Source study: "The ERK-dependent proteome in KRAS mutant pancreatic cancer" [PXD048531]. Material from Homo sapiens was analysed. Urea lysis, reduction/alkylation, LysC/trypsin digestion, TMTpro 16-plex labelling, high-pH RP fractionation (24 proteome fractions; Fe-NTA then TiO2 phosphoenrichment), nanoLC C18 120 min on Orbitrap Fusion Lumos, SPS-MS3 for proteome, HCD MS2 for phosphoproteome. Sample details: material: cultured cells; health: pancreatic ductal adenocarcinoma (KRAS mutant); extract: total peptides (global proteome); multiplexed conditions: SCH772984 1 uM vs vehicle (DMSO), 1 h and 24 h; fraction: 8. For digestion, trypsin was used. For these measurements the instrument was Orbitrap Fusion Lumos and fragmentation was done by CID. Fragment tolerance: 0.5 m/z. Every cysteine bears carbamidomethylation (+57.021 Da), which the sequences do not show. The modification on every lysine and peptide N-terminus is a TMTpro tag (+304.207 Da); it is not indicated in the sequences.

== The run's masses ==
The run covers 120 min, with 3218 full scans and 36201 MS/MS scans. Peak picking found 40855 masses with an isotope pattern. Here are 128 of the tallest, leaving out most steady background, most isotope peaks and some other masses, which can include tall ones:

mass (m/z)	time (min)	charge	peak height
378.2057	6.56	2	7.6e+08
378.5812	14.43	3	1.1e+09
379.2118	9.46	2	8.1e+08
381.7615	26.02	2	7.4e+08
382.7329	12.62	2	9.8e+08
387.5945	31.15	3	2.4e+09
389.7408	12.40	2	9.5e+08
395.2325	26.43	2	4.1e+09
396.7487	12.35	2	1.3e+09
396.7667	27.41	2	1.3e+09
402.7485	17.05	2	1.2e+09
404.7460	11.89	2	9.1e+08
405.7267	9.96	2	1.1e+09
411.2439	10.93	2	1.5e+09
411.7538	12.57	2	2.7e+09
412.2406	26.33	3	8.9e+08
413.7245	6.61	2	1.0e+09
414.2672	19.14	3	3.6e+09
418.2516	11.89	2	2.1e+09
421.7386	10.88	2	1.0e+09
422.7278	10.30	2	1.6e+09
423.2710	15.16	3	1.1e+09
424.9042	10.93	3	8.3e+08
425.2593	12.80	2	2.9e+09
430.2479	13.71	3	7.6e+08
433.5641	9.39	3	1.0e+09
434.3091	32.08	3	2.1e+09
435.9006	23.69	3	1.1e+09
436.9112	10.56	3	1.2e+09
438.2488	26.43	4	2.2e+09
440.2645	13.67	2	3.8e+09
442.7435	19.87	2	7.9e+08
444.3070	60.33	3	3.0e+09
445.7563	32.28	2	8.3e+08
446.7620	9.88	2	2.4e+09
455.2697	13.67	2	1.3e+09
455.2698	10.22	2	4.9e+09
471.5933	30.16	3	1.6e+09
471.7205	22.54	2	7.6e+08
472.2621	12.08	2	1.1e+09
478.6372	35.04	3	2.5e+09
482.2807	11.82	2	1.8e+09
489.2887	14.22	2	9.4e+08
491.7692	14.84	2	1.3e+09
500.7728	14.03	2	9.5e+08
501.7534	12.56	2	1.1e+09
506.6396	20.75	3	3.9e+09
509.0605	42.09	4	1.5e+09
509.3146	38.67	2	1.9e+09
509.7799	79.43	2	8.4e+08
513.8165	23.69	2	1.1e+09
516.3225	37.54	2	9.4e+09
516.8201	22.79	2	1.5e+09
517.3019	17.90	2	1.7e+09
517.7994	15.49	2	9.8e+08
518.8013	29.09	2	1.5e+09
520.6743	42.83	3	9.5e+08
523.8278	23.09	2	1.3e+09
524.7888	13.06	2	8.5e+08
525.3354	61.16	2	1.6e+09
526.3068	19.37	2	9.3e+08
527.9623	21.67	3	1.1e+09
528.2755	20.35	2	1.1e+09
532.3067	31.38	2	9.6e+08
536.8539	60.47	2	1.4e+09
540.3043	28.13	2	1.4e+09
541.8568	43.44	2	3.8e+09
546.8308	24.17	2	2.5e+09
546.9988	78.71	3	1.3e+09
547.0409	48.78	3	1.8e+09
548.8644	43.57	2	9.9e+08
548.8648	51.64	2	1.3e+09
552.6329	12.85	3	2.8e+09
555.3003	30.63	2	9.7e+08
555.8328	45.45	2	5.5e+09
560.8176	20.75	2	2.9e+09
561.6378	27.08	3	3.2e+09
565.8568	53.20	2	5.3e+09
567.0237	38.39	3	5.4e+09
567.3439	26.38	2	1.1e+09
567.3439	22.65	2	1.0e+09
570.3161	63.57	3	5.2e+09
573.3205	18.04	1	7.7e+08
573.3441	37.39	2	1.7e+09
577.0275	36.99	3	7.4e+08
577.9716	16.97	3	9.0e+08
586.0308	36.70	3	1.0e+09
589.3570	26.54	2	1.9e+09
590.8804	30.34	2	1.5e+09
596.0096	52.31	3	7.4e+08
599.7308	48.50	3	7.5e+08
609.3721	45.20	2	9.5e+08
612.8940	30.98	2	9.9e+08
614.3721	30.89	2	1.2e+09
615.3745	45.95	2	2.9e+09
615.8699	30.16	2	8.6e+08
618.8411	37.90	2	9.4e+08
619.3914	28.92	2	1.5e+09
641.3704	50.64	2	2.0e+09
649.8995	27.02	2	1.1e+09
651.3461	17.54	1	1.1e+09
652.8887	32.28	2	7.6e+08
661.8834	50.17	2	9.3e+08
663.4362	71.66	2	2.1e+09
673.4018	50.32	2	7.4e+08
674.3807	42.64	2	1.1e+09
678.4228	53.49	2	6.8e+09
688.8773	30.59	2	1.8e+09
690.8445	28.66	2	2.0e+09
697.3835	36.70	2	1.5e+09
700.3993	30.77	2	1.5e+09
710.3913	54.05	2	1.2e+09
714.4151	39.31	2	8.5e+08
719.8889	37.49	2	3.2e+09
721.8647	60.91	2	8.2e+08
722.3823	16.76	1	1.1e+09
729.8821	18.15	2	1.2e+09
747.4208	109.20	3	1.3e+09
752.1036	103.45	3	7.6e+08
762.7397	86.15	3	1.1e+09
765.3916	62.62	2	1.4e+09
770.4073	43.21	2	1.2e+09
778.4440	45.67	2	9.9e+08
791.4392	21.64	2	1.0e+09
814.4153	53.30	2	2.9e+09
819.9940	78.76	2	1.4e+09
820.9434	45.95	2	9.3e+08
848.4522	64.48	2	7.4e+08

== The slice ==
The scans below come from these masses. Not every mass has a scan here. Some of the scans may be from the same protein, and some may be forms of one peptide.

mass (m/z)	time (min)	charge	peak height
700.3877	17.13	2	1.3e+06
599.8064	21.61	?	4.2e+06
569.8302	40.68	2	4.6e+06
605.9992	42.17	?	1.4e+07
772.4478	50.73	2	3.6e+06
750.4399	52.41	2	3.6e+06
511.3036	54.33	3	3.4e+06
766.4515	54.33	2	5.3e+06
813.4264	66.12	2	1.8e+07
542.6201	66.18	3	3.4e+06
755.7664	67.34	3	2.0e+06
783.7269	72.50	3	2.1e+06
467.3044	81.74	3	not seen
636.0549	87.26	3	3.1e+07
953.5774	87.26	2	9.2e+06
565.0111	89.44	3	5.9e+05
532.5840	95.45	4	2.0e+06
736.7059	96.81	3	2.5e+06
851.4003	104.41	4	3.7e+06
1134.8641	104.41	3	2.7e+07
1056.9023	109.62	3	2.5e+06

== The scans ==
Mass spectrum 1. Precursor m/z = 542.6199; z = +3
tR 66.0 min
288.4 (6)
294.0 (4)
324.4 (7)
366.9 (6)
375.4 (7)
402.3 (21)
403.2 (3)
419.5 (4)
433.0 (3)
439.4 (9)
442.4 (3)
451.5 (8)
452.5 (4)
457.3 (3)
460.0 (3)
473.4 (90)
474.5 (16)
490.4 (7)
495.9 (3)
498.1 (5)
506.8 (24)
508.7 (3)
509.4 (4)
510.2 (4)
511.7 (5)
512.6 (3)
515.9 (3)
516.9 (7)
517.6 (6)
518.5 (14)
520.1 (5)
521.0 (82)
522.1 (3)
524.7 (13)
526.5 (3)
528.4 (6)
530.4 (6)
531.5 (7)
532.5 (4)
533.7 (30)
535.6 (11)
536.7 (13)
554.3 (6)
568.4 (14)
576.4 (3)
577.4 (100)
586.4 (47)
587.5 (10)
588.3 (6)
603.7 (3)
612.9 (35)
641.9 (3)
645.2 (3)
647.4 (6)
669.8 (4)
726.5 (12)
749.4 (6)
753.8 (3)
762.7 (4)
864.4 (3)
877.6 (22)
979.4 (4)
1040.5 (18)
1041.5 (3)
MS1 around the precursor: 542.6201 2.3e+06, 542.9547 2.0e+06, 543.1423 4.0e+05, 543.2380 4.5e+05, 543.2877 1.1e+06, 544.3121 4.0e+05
Peaks accounted for: 288.4 -> y_2 +LR; 402.3 -> y_3 +N; 473.4 -> y_4 +A; 586.4 -> y_5 +I; 294.0 -> y_5++; 749.4 -> y_6 +Y; 375.4 -> y_6++; 433.0 -> y_7++ +D; 518.5 -> b_2 +NV; 647.4 -> b_3 +E; 877.6 -> b_5 +DD; 439.4 -> b_5++; 1040.5 -> b_6 +Y; 521.0 -> b_6++; 577.4 -> b_7++ +I; 612.9 -> b_8++ +A; 726.5 -> b_10++ +NL; 568.4 -> b_7-H2O++; 536.7 -> precursor-H2O+++; 403.2 -> y_3 M+1; 474.5 -> y_4 M+1; 587.5 -> y_5 M+1; 1041.5 -> b_6 M+1
Interpretation: NVEDDYIANLR (0.99)
Protein: DnaJ homolog subfamily B member 12 (DNAJB12, Q9NXW2)

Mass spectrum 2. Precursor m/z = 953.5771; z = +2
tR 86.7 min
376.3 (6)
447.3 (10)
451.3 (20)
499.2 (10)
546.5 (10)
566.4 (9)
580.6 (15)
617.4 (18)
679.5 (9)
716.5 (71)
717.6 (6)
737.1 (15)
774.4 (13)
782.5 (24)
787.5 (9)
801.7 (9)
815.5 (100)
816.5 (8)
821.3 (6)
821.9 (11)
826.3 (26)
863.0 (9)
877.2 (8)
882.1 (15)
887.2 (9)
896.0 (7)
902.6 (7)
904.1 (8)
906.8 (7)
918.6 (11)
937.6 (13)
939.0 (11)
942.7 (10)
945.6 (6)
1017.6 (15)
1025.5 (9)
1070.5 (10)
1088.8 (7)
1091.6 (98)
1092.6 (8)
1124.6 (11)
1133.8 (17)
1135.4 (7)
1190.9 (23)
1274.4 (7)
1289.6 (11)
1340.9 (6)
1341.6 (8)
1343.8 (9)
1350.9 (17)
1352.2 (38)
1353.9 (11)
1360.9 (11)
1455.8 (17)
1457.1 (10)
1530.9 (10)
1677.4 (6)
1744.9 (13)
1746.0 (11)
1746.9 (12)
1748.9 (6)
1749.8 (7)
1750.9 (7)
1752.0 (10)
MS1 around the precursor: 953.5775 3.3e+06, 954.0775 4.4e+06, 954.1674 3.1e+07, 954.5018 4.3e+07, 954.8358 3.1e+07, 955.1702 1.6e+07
Peaks accounted for: 451.3 -> y_1 +K; 566.4 -> y_2 +D; 782.5 -> y_4 +SE; 1091.6 -> y_7 +PLV; 1190.9 -> y_8 +V; 1360.9 -> y_10 +AV; 1530.9 -> y_12 +AV; 376.3 -> b_1 +A; 447.3 -> b_2 +A; 617.4 -> b_4 +VA; 716.5 -> b_5 +V; 815.5 -> b_6 +V; 1124.6 -> b_9 +PLV; 1340.9 -> b_11 +SE; 1455.8 -> b_12 +D; 1343.8 -> y_10-NH3; 546.5 -> b_3 or y_7++; 717.6 -> b_5 M+1; 816.5 -> b_6 M+1; 1092.6 -> y_7 M+1
Interpretation: AAVAVVPLVSEDK (0.99)
Protein: Zinc finger CCCH domain-containing protein 11A (ZC3H11A, O75152)

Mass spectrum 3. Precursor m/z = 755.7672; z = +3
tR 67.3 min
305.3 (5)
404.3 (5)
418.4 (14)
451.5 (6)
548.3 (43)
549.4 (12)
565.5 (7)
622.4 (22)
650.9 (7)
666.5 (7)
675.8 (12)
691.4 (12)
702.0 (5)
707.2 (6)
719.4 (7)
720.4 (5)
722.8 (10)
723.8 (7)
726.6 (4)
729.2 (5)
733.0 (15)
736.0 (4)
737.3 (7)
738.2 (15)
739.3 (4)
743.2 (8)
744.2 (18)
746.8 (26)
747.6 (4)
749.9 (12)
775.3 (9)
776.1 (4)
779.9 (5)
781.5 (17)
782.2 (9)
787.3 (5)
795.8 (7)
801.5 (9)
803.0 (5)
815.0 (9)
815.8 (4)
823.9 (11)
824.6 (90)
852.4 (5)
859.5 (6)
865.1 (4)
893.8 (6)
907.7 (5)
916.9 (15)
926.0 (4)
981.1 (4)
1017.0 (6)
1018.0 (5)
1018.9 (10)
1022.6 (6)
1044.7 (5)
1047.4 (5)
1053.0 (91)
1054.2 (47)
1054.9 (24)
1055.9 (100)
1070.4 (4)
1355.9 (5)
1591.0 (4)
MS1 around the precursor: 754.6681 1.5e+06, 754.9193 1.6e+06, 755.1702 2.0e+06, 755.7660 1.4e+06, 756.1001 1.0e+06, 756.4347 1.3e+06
Peaks accounted for: 451.5 -> y_1 +K; 548.3 -> y_2 +P; 801.5 -> y_5 +PGV; 622.4 -> y_10++; 722.8 -> y_12++ +AE; 1591.0 -> y_13 +F; 795.8 -> y_13++; 852.4 -> y_14++ +L; 916.9 -> y_15++ +Q; 1022.6 -> b_6; 733.0 -> b_11++; 781.5 -> b_12++ +P; 859.5 -> b_14++ +GV; 749.9 -> precursor-H2O+++; 549.4 -> y_2 M+1
Interpretation: EQLFAEASGARPGVPK (0.99)
Protein: von Willebrand factor A domain-containing protein 1 (VWA1, Q6PCB0)

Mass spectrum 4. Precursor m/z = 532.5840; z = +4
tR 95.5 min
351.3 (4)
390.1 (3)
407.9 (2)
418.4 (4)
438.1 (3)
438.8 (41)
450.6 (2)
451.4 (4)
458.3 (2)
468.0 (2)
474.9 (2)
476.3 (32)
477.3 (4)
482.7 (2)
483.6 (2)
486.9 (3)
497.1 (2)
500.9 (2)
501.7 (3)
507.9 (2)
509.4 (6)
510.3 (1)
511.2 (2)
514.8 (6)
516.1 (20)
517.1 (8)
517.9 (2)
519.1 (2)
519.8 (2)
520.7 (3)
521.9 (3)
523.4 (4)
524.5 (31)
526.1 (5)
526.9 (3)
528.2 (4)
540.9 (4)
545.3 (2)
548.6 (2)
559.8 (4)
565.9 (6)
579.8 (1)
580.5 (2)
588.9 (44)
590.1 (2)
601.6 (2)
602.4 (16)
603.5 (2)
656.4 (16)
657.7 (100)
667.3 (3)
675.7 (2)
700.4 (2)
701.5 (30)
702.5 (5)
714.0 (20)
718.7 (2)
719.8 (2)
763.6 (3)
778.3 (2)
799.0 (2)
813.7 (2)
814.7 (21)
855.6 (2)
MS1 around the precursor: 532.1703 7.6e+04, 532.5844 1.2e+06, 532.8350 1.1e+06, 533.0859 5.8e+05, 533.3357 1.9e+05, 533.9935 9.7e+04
Peaks accounted for: 451.4 -> y_1 +K; 524.5 -> y_6++; 588.9 -> y_7++ +E; 657.7 -> y_8++ +H; 438.8 -> y_8+++; 714.0 -> y_9++ +I; 763.6 -> y_10++ +V; 418.4 -> b_1 +L; 602.4 -> b_3 +LA; 701.5 -> b_4 +V; 814.7 -> b_5 +I; 540.9 -> b_7++ +HE; 476.3 -> b_6++ or y_9+++; 603.5 -> b_3 M+1; 702.5 -> b_4 M+1
Interpretation: LLAVIHELRPTEK (0.99)
Protein: DNA repair and recombination protein RAD54B (RAD54B, Q9Y620)

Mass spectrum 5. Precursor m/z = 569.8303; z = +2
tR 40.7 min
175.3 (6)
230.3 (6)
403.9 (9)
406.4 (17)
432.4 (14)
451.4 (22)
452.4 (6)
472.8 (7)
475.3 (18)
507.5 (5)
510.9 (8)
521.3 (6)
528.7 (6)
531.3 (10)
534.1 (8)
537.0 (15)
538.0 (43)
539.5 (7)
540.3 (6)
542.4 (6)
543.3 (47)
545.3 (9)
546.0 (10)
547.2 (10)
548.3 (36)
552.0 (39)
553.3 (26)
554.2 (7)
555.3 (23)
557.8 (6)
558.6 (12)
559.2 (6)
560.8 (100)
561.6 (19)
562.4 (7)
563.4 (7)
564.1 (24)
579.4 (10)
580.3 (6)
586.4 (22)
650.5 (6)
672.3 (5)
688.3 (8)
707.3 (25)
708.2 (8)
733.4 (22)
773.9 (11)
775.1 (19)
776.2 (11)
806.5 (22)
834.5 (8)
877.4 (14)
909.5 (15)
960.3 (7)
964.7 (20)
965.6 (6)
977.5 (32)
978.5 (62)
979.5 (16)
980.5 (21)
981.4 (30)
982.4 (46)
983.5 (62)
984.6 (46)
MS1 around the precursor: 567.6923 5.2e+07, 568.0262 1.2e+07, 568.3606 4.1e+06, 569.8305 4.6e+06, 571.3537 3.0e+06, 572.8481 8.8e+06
Peaks accounted for: 175.3 -> y_1 +R; 432.4 -> y_4 +VAS; 586.4 -> y_6 +PG; 733.4 -> y_7 +F; 406.4 -> b_1 +T; 553.3 -> b_2 +F; 650.5 -> b_3 +P; 707.3 -> b_4 +G; 806.5 -> b_5 +V; 877.4 -> b_6 +A; 964.7 -> b_7 +S; 560.8 -> precursor-H2O++; 554.2 -> b_2 M+1; 708.2 -> b_4 M+1; 965.6 -> b_7 M+1
Interpretation: TFPGVASR (0.99)
Protein: Cell division cycle-associated protein 7 (CDCA7, Q9BWT1)

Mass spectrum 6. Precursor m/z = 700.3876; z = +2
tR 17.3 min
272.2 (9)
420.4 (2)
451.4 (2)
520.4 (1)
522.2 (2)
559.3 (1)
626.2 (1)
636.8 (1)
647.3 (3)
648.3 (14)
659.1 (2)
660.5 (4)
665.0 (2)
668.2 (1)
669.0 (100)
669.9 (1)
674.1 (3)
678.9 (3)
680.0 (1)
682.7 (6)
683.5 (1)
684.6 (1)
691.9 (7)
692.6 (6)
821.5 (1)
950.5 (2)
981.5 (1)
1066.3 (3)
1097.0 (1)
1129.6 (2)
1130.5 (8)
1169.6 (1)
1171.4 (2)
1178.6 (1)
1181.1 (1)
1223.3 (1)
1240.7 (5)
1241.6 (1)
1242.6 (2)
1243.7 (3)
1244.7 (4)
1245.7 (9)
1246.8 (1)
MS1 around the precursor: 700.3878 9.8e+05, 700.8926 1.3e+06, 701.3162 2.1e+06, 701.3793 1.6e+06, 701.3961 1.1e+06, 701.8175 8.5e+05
Peaks accounted for: 420.4 -> b_1 +D
Interpretation: DQTNEGK (0.85)
Protein: Supervillin (SVIL, O95425)

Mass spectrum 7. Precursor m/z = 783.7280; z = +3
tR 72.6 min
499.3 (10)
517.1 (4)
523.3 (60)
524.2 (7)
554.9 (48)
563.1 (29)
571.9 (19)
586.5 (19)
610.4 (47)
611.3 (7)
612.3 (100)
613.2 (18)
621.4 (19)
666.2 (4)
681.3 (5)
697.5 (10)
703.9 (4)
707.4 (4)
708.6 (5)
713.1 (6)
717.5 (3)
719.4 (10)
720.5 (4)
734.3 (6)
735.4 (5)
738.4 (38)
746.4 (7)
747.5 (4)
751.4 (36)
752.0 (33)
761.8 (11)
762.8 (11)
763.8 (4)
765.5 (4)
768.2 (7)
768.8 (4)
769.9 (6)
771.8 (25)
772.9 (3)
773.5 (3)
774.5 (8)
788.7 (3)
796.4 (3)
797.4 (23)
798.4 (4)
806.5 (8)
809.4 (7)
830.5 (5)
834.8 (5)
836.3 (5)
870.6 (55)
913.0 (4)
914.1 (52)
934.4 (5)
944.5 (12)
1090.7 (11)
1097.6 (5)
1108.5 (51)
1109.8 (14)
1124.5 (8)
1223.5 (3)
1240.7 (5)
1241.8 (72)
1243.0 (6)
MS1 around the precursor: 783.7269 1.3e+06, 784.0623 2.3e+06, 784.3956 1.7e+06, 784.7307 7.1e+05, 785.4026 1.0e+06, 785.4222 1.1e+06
Peaks accounted for: 523.3 -> y_5; 610.4 -> y_6 +S; 681.3 -> y_7 +A; 738.4 -> y_8 +G; 809.4 -> y_9 +A; 1108.5 -> y_12 +PTT; 554.9 -> y_12++; 719.4 -> y_15++ +ETV; 571.9 -> b_6++; 621.4 -> b_7++ +V; 806.5 -> b_11++; 870.6 -> b_13++ +GA; 914.1 -> b_14++ +S; 1124.5 -> b_6-H2O; 797.4 -> b_11-H2O++; 524.2 -> y_5 M+1; 611.3 -> y_6 M+1
Interpretation: YWEEETVPTTAGASPGPPR (0.90)
Protein: WD repeat-containing protein 46 (WDR46, O15213)

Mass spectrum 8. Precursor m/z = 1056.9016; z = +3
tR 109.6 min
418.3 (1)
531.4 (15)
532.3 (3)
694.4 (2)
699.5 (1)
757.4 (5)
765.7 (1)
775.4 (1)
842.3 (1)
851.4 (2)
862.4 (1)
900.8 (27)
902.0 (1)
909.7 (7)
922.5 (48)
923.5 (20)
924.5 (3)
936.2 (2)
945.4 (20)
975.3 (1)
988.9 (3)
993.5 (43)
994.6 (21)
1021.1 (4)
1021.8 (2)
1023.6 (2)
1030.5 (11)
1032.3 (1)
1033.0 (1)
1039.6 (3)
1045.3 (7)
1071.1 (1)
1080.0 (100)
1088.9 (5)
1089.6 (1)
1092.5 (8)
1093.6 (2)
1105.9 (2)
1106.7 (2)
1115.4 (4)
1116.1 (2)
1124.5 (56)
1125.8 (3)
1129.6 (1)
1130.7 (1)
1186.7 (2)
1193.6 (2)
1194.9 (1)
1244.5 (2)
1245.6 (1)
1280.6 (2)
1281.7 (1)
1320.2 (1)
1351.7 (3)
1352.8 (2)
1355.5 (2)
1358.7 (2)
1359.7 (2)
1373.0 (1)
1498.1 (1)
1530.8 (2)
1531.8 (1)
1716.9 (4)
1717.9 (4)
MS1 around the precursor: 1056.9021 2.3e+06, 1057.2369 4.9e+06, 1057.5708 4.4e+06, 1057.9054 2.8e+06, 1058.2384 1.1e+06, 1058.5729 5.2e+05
Peaks accounted for: 922.5 -> y_8; 993.5 -> y_9 +A; 1092.5 -> y_10 +V; 1193.6 -> y_11 +T; 1280.6 -> y_12 +S; 1351.7 -> y_13 +A; 418.3 -> b_1 +L; 531.4 -> b_2 +I; 909.7 -> b_15++; 945.4 -> b_16++ +A; 1088.9 -> b_19++ +STV; 1124.5 -> b_20++ +A; 1355.5 -> b_24++; 900.8 -> b_15-H2O++; 1080.0 -> b_19-H2O++; 1115.4 -> b_20-H2O++; 532.3 -> b_2 M+1; 923.5 -> y_8 M+1; 994.6 -> y_9 M+1; 1093.6 -> y_10 M+1; 1281.7 -> y_12 M+1; 1352.8 -> y_13 M+1
Interpretation: LIPFSPAVNTSVSTVASTVAPMYAGDLR (0.99)
Protein: Supervillin (SVIL, O95425)

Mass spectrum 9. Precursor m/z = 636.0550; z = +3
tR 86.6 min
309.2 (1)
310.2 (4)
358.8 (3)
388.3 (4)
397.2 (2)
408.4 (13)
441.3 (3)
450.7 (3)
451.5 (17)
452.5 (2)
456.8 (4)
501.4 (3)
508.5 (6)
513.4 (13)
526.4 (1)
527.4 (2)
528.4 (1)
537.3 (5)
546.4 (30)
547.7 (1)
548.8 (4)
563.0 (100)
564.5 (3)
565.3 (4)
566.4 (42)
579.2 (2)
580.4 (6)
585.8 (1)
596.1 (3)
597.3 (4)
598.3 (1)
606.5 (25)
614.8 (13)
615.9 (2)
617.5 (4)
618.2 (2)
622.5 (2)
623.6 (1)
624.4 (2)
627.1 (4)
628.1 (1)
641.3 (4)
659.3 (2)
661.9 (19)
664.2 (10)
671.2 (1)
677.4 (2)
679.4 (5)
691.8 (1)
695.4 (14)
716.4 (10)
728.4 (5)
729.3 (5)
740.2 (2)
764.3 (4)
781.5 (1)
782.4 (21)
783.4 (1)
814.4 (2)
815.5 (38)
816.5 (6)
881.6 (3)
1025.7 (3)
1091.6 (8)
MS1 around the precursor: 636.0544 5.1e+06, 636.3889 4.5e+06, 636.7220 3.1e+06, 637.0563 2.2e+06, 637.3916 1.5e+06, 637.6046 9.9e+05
Same neutral mass as scan 2, at another charge and at about the same time. The peaks in common include that scan's b_4, b_5, b_6, y_1, y_2, y_4 and y_7.
Peaks accounted for: 451.5 -> y_1 +K; 566.4 -> y_2 +D; 695.4 -> y_3 +E; 782.4 -> y_4 +S; 881.6 -> y_5 +V; 441.3 -> y_5++; 1091.6 -> y_7 +PL; 596.1 -> y_8++ +V; 617.5 -> b_4; 716.4 -> b_5 +V; 815.5 -> b_6 +V; 408.4 -> b_6++; 456.8 -> b_7++ +P; 1025.7 -> b_8 +L; 513.4 -> b_8++; 563.0 -> b_9++ +V; 606.5 -> b_10++ +S; 728.4 -> b_12++ +ED; 661.9 -> b_11-H2O++; 546.4 -> b_3 or y_7++; 452.5 -> y_1 M+1; 783.4 -> y_4 M+1; 816.5 -> b_6 M+1
Interpretation: AAVAVVPLVSEDK (0.99)
Protein: Zinc finger CCCH domain-containing protein 11A (ZC3H11A, O75152)

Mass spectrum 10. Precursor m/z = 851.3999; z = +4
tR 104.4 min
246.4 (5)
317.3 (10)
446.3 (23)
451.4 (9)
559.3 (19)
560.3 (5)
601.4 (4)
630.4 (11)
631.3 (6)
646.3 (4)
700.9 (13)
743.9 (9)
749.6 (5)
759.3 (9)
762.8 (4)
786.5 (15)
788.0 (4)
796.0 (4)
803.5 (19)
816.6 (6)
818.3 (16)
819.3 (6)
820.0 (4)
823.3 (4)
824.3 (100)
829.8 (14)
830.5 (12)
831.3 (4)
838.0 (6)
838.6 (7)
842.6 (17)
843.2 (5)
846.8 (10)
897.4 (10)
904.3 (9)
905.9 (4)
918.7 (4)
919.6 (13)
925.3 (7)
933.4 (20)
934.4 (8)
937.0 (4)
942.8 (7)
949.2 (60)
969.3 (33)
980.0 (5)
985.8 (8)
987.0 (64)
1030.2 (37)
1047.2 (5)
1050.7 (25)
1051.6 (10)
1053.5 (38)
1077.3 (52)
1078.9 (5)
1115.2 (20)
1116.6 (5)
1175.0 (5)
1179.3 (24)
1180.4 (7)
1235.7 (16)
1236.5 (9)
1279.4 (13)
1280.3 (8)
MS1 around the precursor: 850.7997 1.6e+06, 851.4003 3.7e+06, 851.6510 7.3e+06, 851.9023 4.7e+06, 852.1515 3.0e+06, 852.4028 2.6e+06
Peaks accounted for: 317.3 -> y_3 +AAR; 446.3 -> y_4 +E; 559.3 -> y_5 +L; 630.4 -> y_6 +A; 759.3 -> y_7 +E; 933.4 -> y_9 +SS; 949.2 -> y_17++; 803.5 -> b_11++; 904.3 -> b_13++ +SD; 969.3 -> b_14++ +E; 1050.7 -> b_15++ +Y; 1115.2 -> b_16++ +E; 1179.3 -> b_17++ +Q; 1235.7 -> b_18++ +L; 1279.4 -> b_19++ +S; 560.3 -> y_5 M+1; 934.4 -> y_9 M+1
Interpretation: VDEFPLCGHM[+15.9949]VSDEYEQLSSEALEAAR (0.99)
Protein: Large ribosomal subunit protein uL16 (RPL10, P27635)

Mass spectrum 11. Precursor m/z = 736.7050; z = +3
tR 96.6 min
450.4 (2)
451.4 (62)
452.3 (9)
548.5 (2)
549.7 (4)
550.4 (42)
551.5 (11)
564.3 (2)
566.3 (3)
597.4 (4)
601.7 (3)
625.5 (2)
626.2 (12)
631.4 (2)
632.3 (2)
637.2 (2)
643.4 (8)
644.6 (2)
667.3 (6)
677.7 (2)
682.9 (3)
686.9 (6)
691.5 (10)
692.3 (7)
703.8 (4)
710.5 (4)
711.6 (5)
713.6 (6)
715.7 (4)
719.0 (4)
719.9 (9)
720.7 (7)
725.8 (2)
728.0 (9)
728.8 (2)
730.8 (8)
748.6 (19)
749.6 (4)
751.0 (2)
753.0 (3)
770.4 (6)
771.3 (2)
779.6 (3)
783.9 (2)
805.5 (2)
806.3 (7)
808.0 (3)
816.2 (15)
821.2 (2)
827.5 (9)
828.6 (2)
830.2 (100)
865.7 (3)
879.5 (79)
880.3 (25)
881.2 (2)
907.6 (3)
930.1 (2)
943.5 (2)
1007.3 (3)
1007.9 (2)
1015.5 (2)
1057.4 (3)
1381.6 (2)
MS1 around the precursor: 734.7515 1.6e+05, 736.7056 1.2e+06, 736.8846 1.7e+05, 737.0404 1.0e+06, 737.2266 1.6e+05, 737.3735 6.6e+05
Peaks accounted for: 451.4 -> y_1 +K; 550.4 -> y_2 +V; 713.6 -> y_3 +Y; 770.4 -> y_4 +G; 827.5 -> y_5 +G; 1015.5 -> y_7 +GM; 597.4 -> b_7++; 626.2 -> b_8++ +G; 1381.6 -> b_9 +M; 691.5 -> b_9++; 719.9 -> b_10++ +G; 748.6 -> b_11++ +G; 830.2 -> b_12++ +Y; 879.5 -> b_13++ +V; 452.3 -> y_1 M+1; 551.5 -> y_2 M+1; 771.3 -> y_4 M+1; 828.6 -> y_5 M+1
Interpretation: NSWGEEWGMGGYVK (0.99)
Protein: Procathepsin L (CTSL, P07711)

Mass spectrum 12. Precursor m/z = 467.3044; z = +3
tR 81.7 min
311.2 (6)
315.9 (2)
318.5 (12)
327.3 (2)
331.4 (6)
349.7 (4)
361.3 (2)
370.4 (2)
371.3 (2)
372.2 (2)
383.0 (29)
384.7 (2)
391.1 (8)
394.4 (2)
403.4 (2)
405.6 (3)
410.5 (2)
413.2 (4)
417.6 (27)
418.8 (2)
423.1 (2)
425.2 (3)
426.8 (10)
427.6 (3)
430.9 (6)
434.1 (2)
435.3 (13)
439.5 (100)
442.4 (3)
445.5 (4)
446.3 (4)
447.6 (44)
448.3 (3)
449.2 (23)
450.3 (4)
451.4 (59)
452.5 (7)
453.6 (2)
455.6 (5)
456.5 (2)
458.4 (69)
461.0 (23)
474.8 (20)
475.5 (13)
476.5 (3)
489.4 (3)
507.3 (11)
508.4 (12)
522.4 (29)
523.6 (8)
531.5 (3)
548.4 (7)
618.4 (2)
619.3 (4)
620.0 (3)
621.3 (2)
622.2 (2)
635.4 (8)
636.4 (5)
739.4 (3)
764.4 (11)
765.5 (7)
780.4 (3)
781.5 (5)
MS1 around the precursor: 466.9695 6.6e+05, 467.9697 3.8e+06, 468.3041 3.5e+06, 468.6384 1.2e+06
Peaks accounted for: 451.4 -> y_1 +K; 522.4 -> y_2 +A; 635.4 -> y_3 +L; 489.4 -> b_2 +IA; 764.4 -> b_4 +FQ; 383.0 -> b_4++; 439.5 -> b_5++ +L; 474.8 -> b_6++ +A; 461.0 -> precursor-H2O+++; 452.5 -> y_1 M+1; 523.6 -> y_2 M+1; 765.5 -> b_4 M+1
Interpretation: IAFQLAK isolated at M+1 (0.98)
Protein: Supervillin (SVIL, O95425)

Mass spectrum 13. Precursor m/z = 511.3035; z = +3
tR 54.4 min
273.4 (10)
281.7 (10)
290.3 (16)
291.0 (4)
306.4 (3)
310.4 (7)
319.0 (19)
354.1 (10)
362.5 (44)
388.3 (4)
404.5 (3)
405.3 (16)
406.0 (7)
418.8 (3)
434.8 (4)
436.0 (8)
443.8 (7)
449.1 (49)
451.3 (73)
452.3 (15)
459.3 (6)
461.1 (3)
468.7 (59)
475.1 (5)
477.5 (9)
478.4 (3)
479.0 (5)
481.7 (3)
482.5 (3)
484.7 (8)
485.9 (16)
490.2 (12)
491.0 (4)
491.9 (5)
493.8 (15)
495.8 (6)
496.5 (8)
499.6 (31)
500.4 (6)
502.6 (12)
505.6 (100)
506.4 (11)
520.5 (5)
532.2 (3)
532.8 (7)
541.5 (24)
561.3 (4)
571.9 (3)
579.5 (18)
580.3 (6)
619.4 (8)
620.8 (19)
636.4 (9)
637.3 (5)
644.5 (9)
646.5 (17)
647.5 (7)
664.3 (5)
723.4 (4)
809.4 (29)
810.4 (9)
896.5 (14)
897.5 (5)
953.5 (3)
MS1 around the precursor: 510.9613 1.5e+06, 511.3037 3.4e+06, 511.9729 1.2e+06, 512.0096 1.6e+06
Peaks accounted for: 451.3 -> y_1 +K; 579.5 -> y_2 +Q; 290.3 -> y_2++; 636.4 -> y_3 +G; 319.0 -> y_3++; 723.4 -> y_4 +S; 362.5 -> y_4++; 443.8 -> y_5++ +Y; 646.5 -> b_3 +VEI; 809.4 -> b_4 +Y; 405.3 -> b_4++; 896.5 -> b_5 +S; 449.1 -> b_5++; 953.5 -> b_6 +G; 477.5 -> b_6++; 541.5 -> b_7++ +Q; 619.4 -> y_3-NH3; 468.7 -> b_6-H2O++; 505.6 -> precursor-H2O+++; 452.3 -> y_1 M+1; 580.3 -> y_2 M+1; 637.3 -> y_3 M+1; 647.5 -> b_3 M+1; 810.4 -> b_4 M+1; 897.5 -> b_5 M+1
Interpretation: VEIYSGQK (0.99)
Protein: Protein zwilch homolog (ZWILCH, Q9H900)

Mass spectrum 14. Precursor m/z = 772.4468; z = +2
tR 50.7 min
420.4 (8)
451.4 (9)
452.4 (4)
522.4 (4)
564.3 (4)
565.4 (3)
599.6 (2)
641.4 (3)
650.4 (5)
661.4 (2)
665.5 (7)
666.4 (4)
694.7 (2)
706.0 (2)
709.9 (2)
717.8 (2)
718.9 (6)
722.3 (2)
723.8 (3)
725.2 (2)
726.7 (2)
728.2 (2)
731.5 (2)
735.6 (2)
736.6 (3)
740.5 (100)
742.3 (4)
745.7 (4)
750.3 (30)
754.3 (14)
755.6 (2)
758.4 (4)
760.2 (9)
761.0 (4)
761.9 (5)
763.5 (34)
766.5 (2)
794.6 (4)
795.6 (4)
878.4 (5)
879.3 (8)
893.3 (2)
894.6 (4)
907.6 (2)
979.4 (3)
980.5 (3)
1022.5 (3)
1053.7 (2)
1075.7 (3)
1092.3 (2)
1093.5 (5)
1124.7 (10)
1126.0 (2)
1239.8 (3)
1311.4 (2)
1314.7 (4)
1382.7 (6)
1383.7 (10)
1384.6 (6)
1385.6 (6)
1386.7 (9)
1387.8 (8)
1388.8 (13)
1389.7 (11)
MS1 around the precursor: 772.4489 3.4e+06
Peaks accounted for: 451.4 -> y_1 +K; 564.3 -> y_2 +L; 665.5 -> y_3 +T; 794.6 -> y_4 +E; 420.4 -> b_1 +D; 650.4 -> b_3 +TE; 878.4 -> b_5 +VE; 979.4 -> b_6 +T; 731.5 -> b_4-H2O; 452.4 -> y_1 M+1; 666.4 -> y_3 M+1
Interpretation: DTEVETLK isolated at M+1 (0.90)
Protein: Protein zwilch homolog (ZWILCH, Q9H900)

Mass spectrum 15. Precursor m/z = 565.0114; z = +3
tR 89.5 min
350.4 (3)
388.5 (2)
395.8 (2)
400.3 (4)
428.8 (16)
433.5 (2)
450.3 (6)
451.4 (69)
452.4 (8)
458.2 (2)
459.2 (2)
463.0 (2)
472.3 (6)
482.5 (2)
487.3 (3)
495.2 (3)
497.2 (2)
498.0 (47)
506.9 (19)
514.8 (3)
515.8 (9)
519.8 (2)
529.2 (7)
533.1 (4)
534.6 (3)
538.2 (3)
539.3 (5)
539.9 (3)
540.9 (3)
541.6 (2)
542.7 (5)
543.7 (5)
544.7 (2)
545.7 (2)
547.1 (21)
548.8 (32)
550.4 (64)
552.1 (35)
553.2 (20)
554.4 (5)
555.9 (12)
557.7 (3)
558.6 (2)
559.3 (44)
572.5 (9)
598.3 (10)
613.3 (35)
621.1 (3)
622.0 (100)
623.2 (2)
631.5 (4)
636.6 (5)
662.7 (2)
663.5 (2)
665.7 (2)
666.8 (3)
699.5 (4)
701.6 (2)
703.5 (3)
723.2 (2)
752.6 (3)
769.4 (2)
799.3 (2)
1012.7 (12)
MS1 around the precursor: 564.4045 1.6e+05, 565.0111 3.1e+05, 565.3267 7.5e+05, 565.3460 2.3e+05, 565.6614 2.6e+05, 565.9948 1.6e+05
Peaks accounted for: 451.4 -> y_1 +K; 550.4 -> y_2 +V; 663.5 -> y_3 +L; 636.6 -> b_3 +AFI; 428.8 -> b_5++ +YG; 515.8 -> b_7++ +SS; 572.5 -> b_8++ +L; 622.0 -> b_9++ +V; 1012.7 -> b_7-H2O; 506.9 -> b_7-H2O++; 613.3 -> b_9-H2O++; 559.3 -> precursor-H2O+++; 452.4 -> y_1 M+1
Interpretation: AFIYGSSLVK (0.99)
Protein: Zinc finger protein 331 (ZNF331, Q9NQX6)

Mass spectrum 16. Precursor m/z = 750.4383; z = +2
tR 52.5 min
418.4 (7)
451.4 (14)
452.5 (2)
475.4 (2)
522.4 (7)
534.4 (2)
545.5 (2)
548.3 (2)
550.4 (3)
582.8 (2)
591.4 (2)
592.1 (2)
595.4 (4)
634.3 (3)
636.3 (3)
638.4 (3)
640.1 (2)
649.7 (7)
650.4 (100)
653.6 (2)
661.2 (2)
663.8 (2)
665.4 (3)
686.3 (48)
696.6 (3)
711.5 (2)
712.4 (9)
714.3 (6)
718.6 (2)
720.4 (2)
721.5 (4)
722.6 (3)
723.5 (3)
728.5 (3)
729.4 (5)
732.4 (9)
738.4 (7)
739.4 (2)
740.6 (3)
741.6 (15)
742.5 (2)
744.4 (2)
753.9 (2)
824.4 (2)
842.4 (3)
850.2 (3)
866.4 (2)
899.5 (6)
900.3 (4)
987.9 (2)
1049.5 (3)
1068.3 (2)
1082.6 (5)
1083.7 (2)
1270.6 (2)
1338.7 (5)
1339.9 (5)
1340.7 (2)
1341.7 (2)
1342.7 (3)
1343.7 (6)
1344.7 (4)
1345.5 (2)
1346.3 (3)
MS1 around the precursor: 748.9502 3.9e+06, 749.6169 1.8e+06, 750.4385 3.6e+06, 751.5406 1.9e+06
Peaks accounted for: 451.4 -> y_1 +K; 522.4 -> y_2 +A; 650.4 -> y_3 +Q; 1082.6 -> y_7; 418.4 -> b_1 +L; 638.4 -> b_3 +GY; 1049.5 -> b_7; 729.4 -> y_4-H2O; 741.6 -> precursor-H2O++; 452.5 -> y_1 M+1; 1083.7 -> y_7 M+1
Interpretation: LGYDPQAK (0.98)
Protein: WD repeat-containing protein 46 (WDR46, O15213)

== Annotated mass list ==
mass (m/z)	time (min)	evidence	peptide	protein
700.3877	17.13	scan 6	DQTNEGK	SVIL
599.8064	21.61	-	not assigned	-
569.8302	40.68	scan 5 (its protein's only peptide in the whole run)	TFPGVASR	CDCA7 (rests on one peptide)
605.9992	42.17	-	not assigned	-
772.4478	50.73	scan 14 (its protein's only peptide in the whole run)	DTEVETLK isolated at M+1	ZWILCH (rests on one peptide)
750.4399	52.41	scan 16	LGYDPQAK	WDR46
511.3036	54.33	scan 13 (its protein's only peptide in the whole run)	VEIYSGQK	ZWILCH (rests on one peptide)
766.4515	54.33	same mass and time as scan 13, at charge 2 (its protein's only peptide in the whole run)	VEIYSGQK	ZWILCH (rests on one peptide)
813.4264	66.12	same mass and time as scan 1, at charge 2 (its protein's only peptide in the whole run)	NVEDDYIANLR	DNAJB12 (rests on one peptide)
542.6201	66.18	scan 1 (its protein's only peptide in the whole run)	NVEDDYIANLR	DNAJB12 (rests on one peptide)
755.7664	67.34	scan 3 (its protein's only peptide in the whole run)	EQLFAEASGARPGVPK	VWA1 (rests on one peptide)
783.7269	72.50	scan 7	YWEEETVPTTAGASPGPPR	WDR46
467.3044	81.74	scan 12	IAFQLAK isolated at M+1	SVIL
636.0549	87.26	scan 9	AAVAVVPLVSEDK	ZC3H11A
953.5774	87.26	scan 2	AAVAVVPLVSEDK	ZC3H11A
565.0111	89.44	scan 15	AFIYGSSLVK	ZNF331
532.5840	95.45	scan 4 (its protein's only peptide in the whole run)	LLAVIHELRPTEK	RAD54B (rests on one peptide)
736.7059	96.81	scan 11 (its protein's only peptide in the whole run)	NSWGEEWGMGGYVK	CTSL (rests on one peptide)
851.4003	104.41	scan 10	VDEFPLCGHM[+15.9949]VSDEYEQLSSEALEAAR	RPL10
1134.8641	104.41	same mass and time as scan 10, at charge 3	VDEFPLCGHM[+15.9949]VSDEYEQLSSEALEAAR	RPL10
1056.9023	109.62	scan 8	LIPFSPAVNTSVSTVASTVAPMYAGDLR	SVIL

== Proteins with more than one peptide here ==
- Scans 6, 8 and 12: 3 peptides of Supervillin (SVIL, O95425). These scans cover residues 794-800, 868-895 and 1618-1624 of its 2214 residues.
- Scans 7 and 16: 2 peptides of WD repeat-containing protein 46 (WDR46, O15213). These scans cover residues 28-46 and 540-547 of its 610 residues.
- Scans 13 and 14: 2 peptides of Protein zwilch homolog (ZWILCH, Q9H900). These scans cover residues 319-326 and 533-540 of its 591 residues.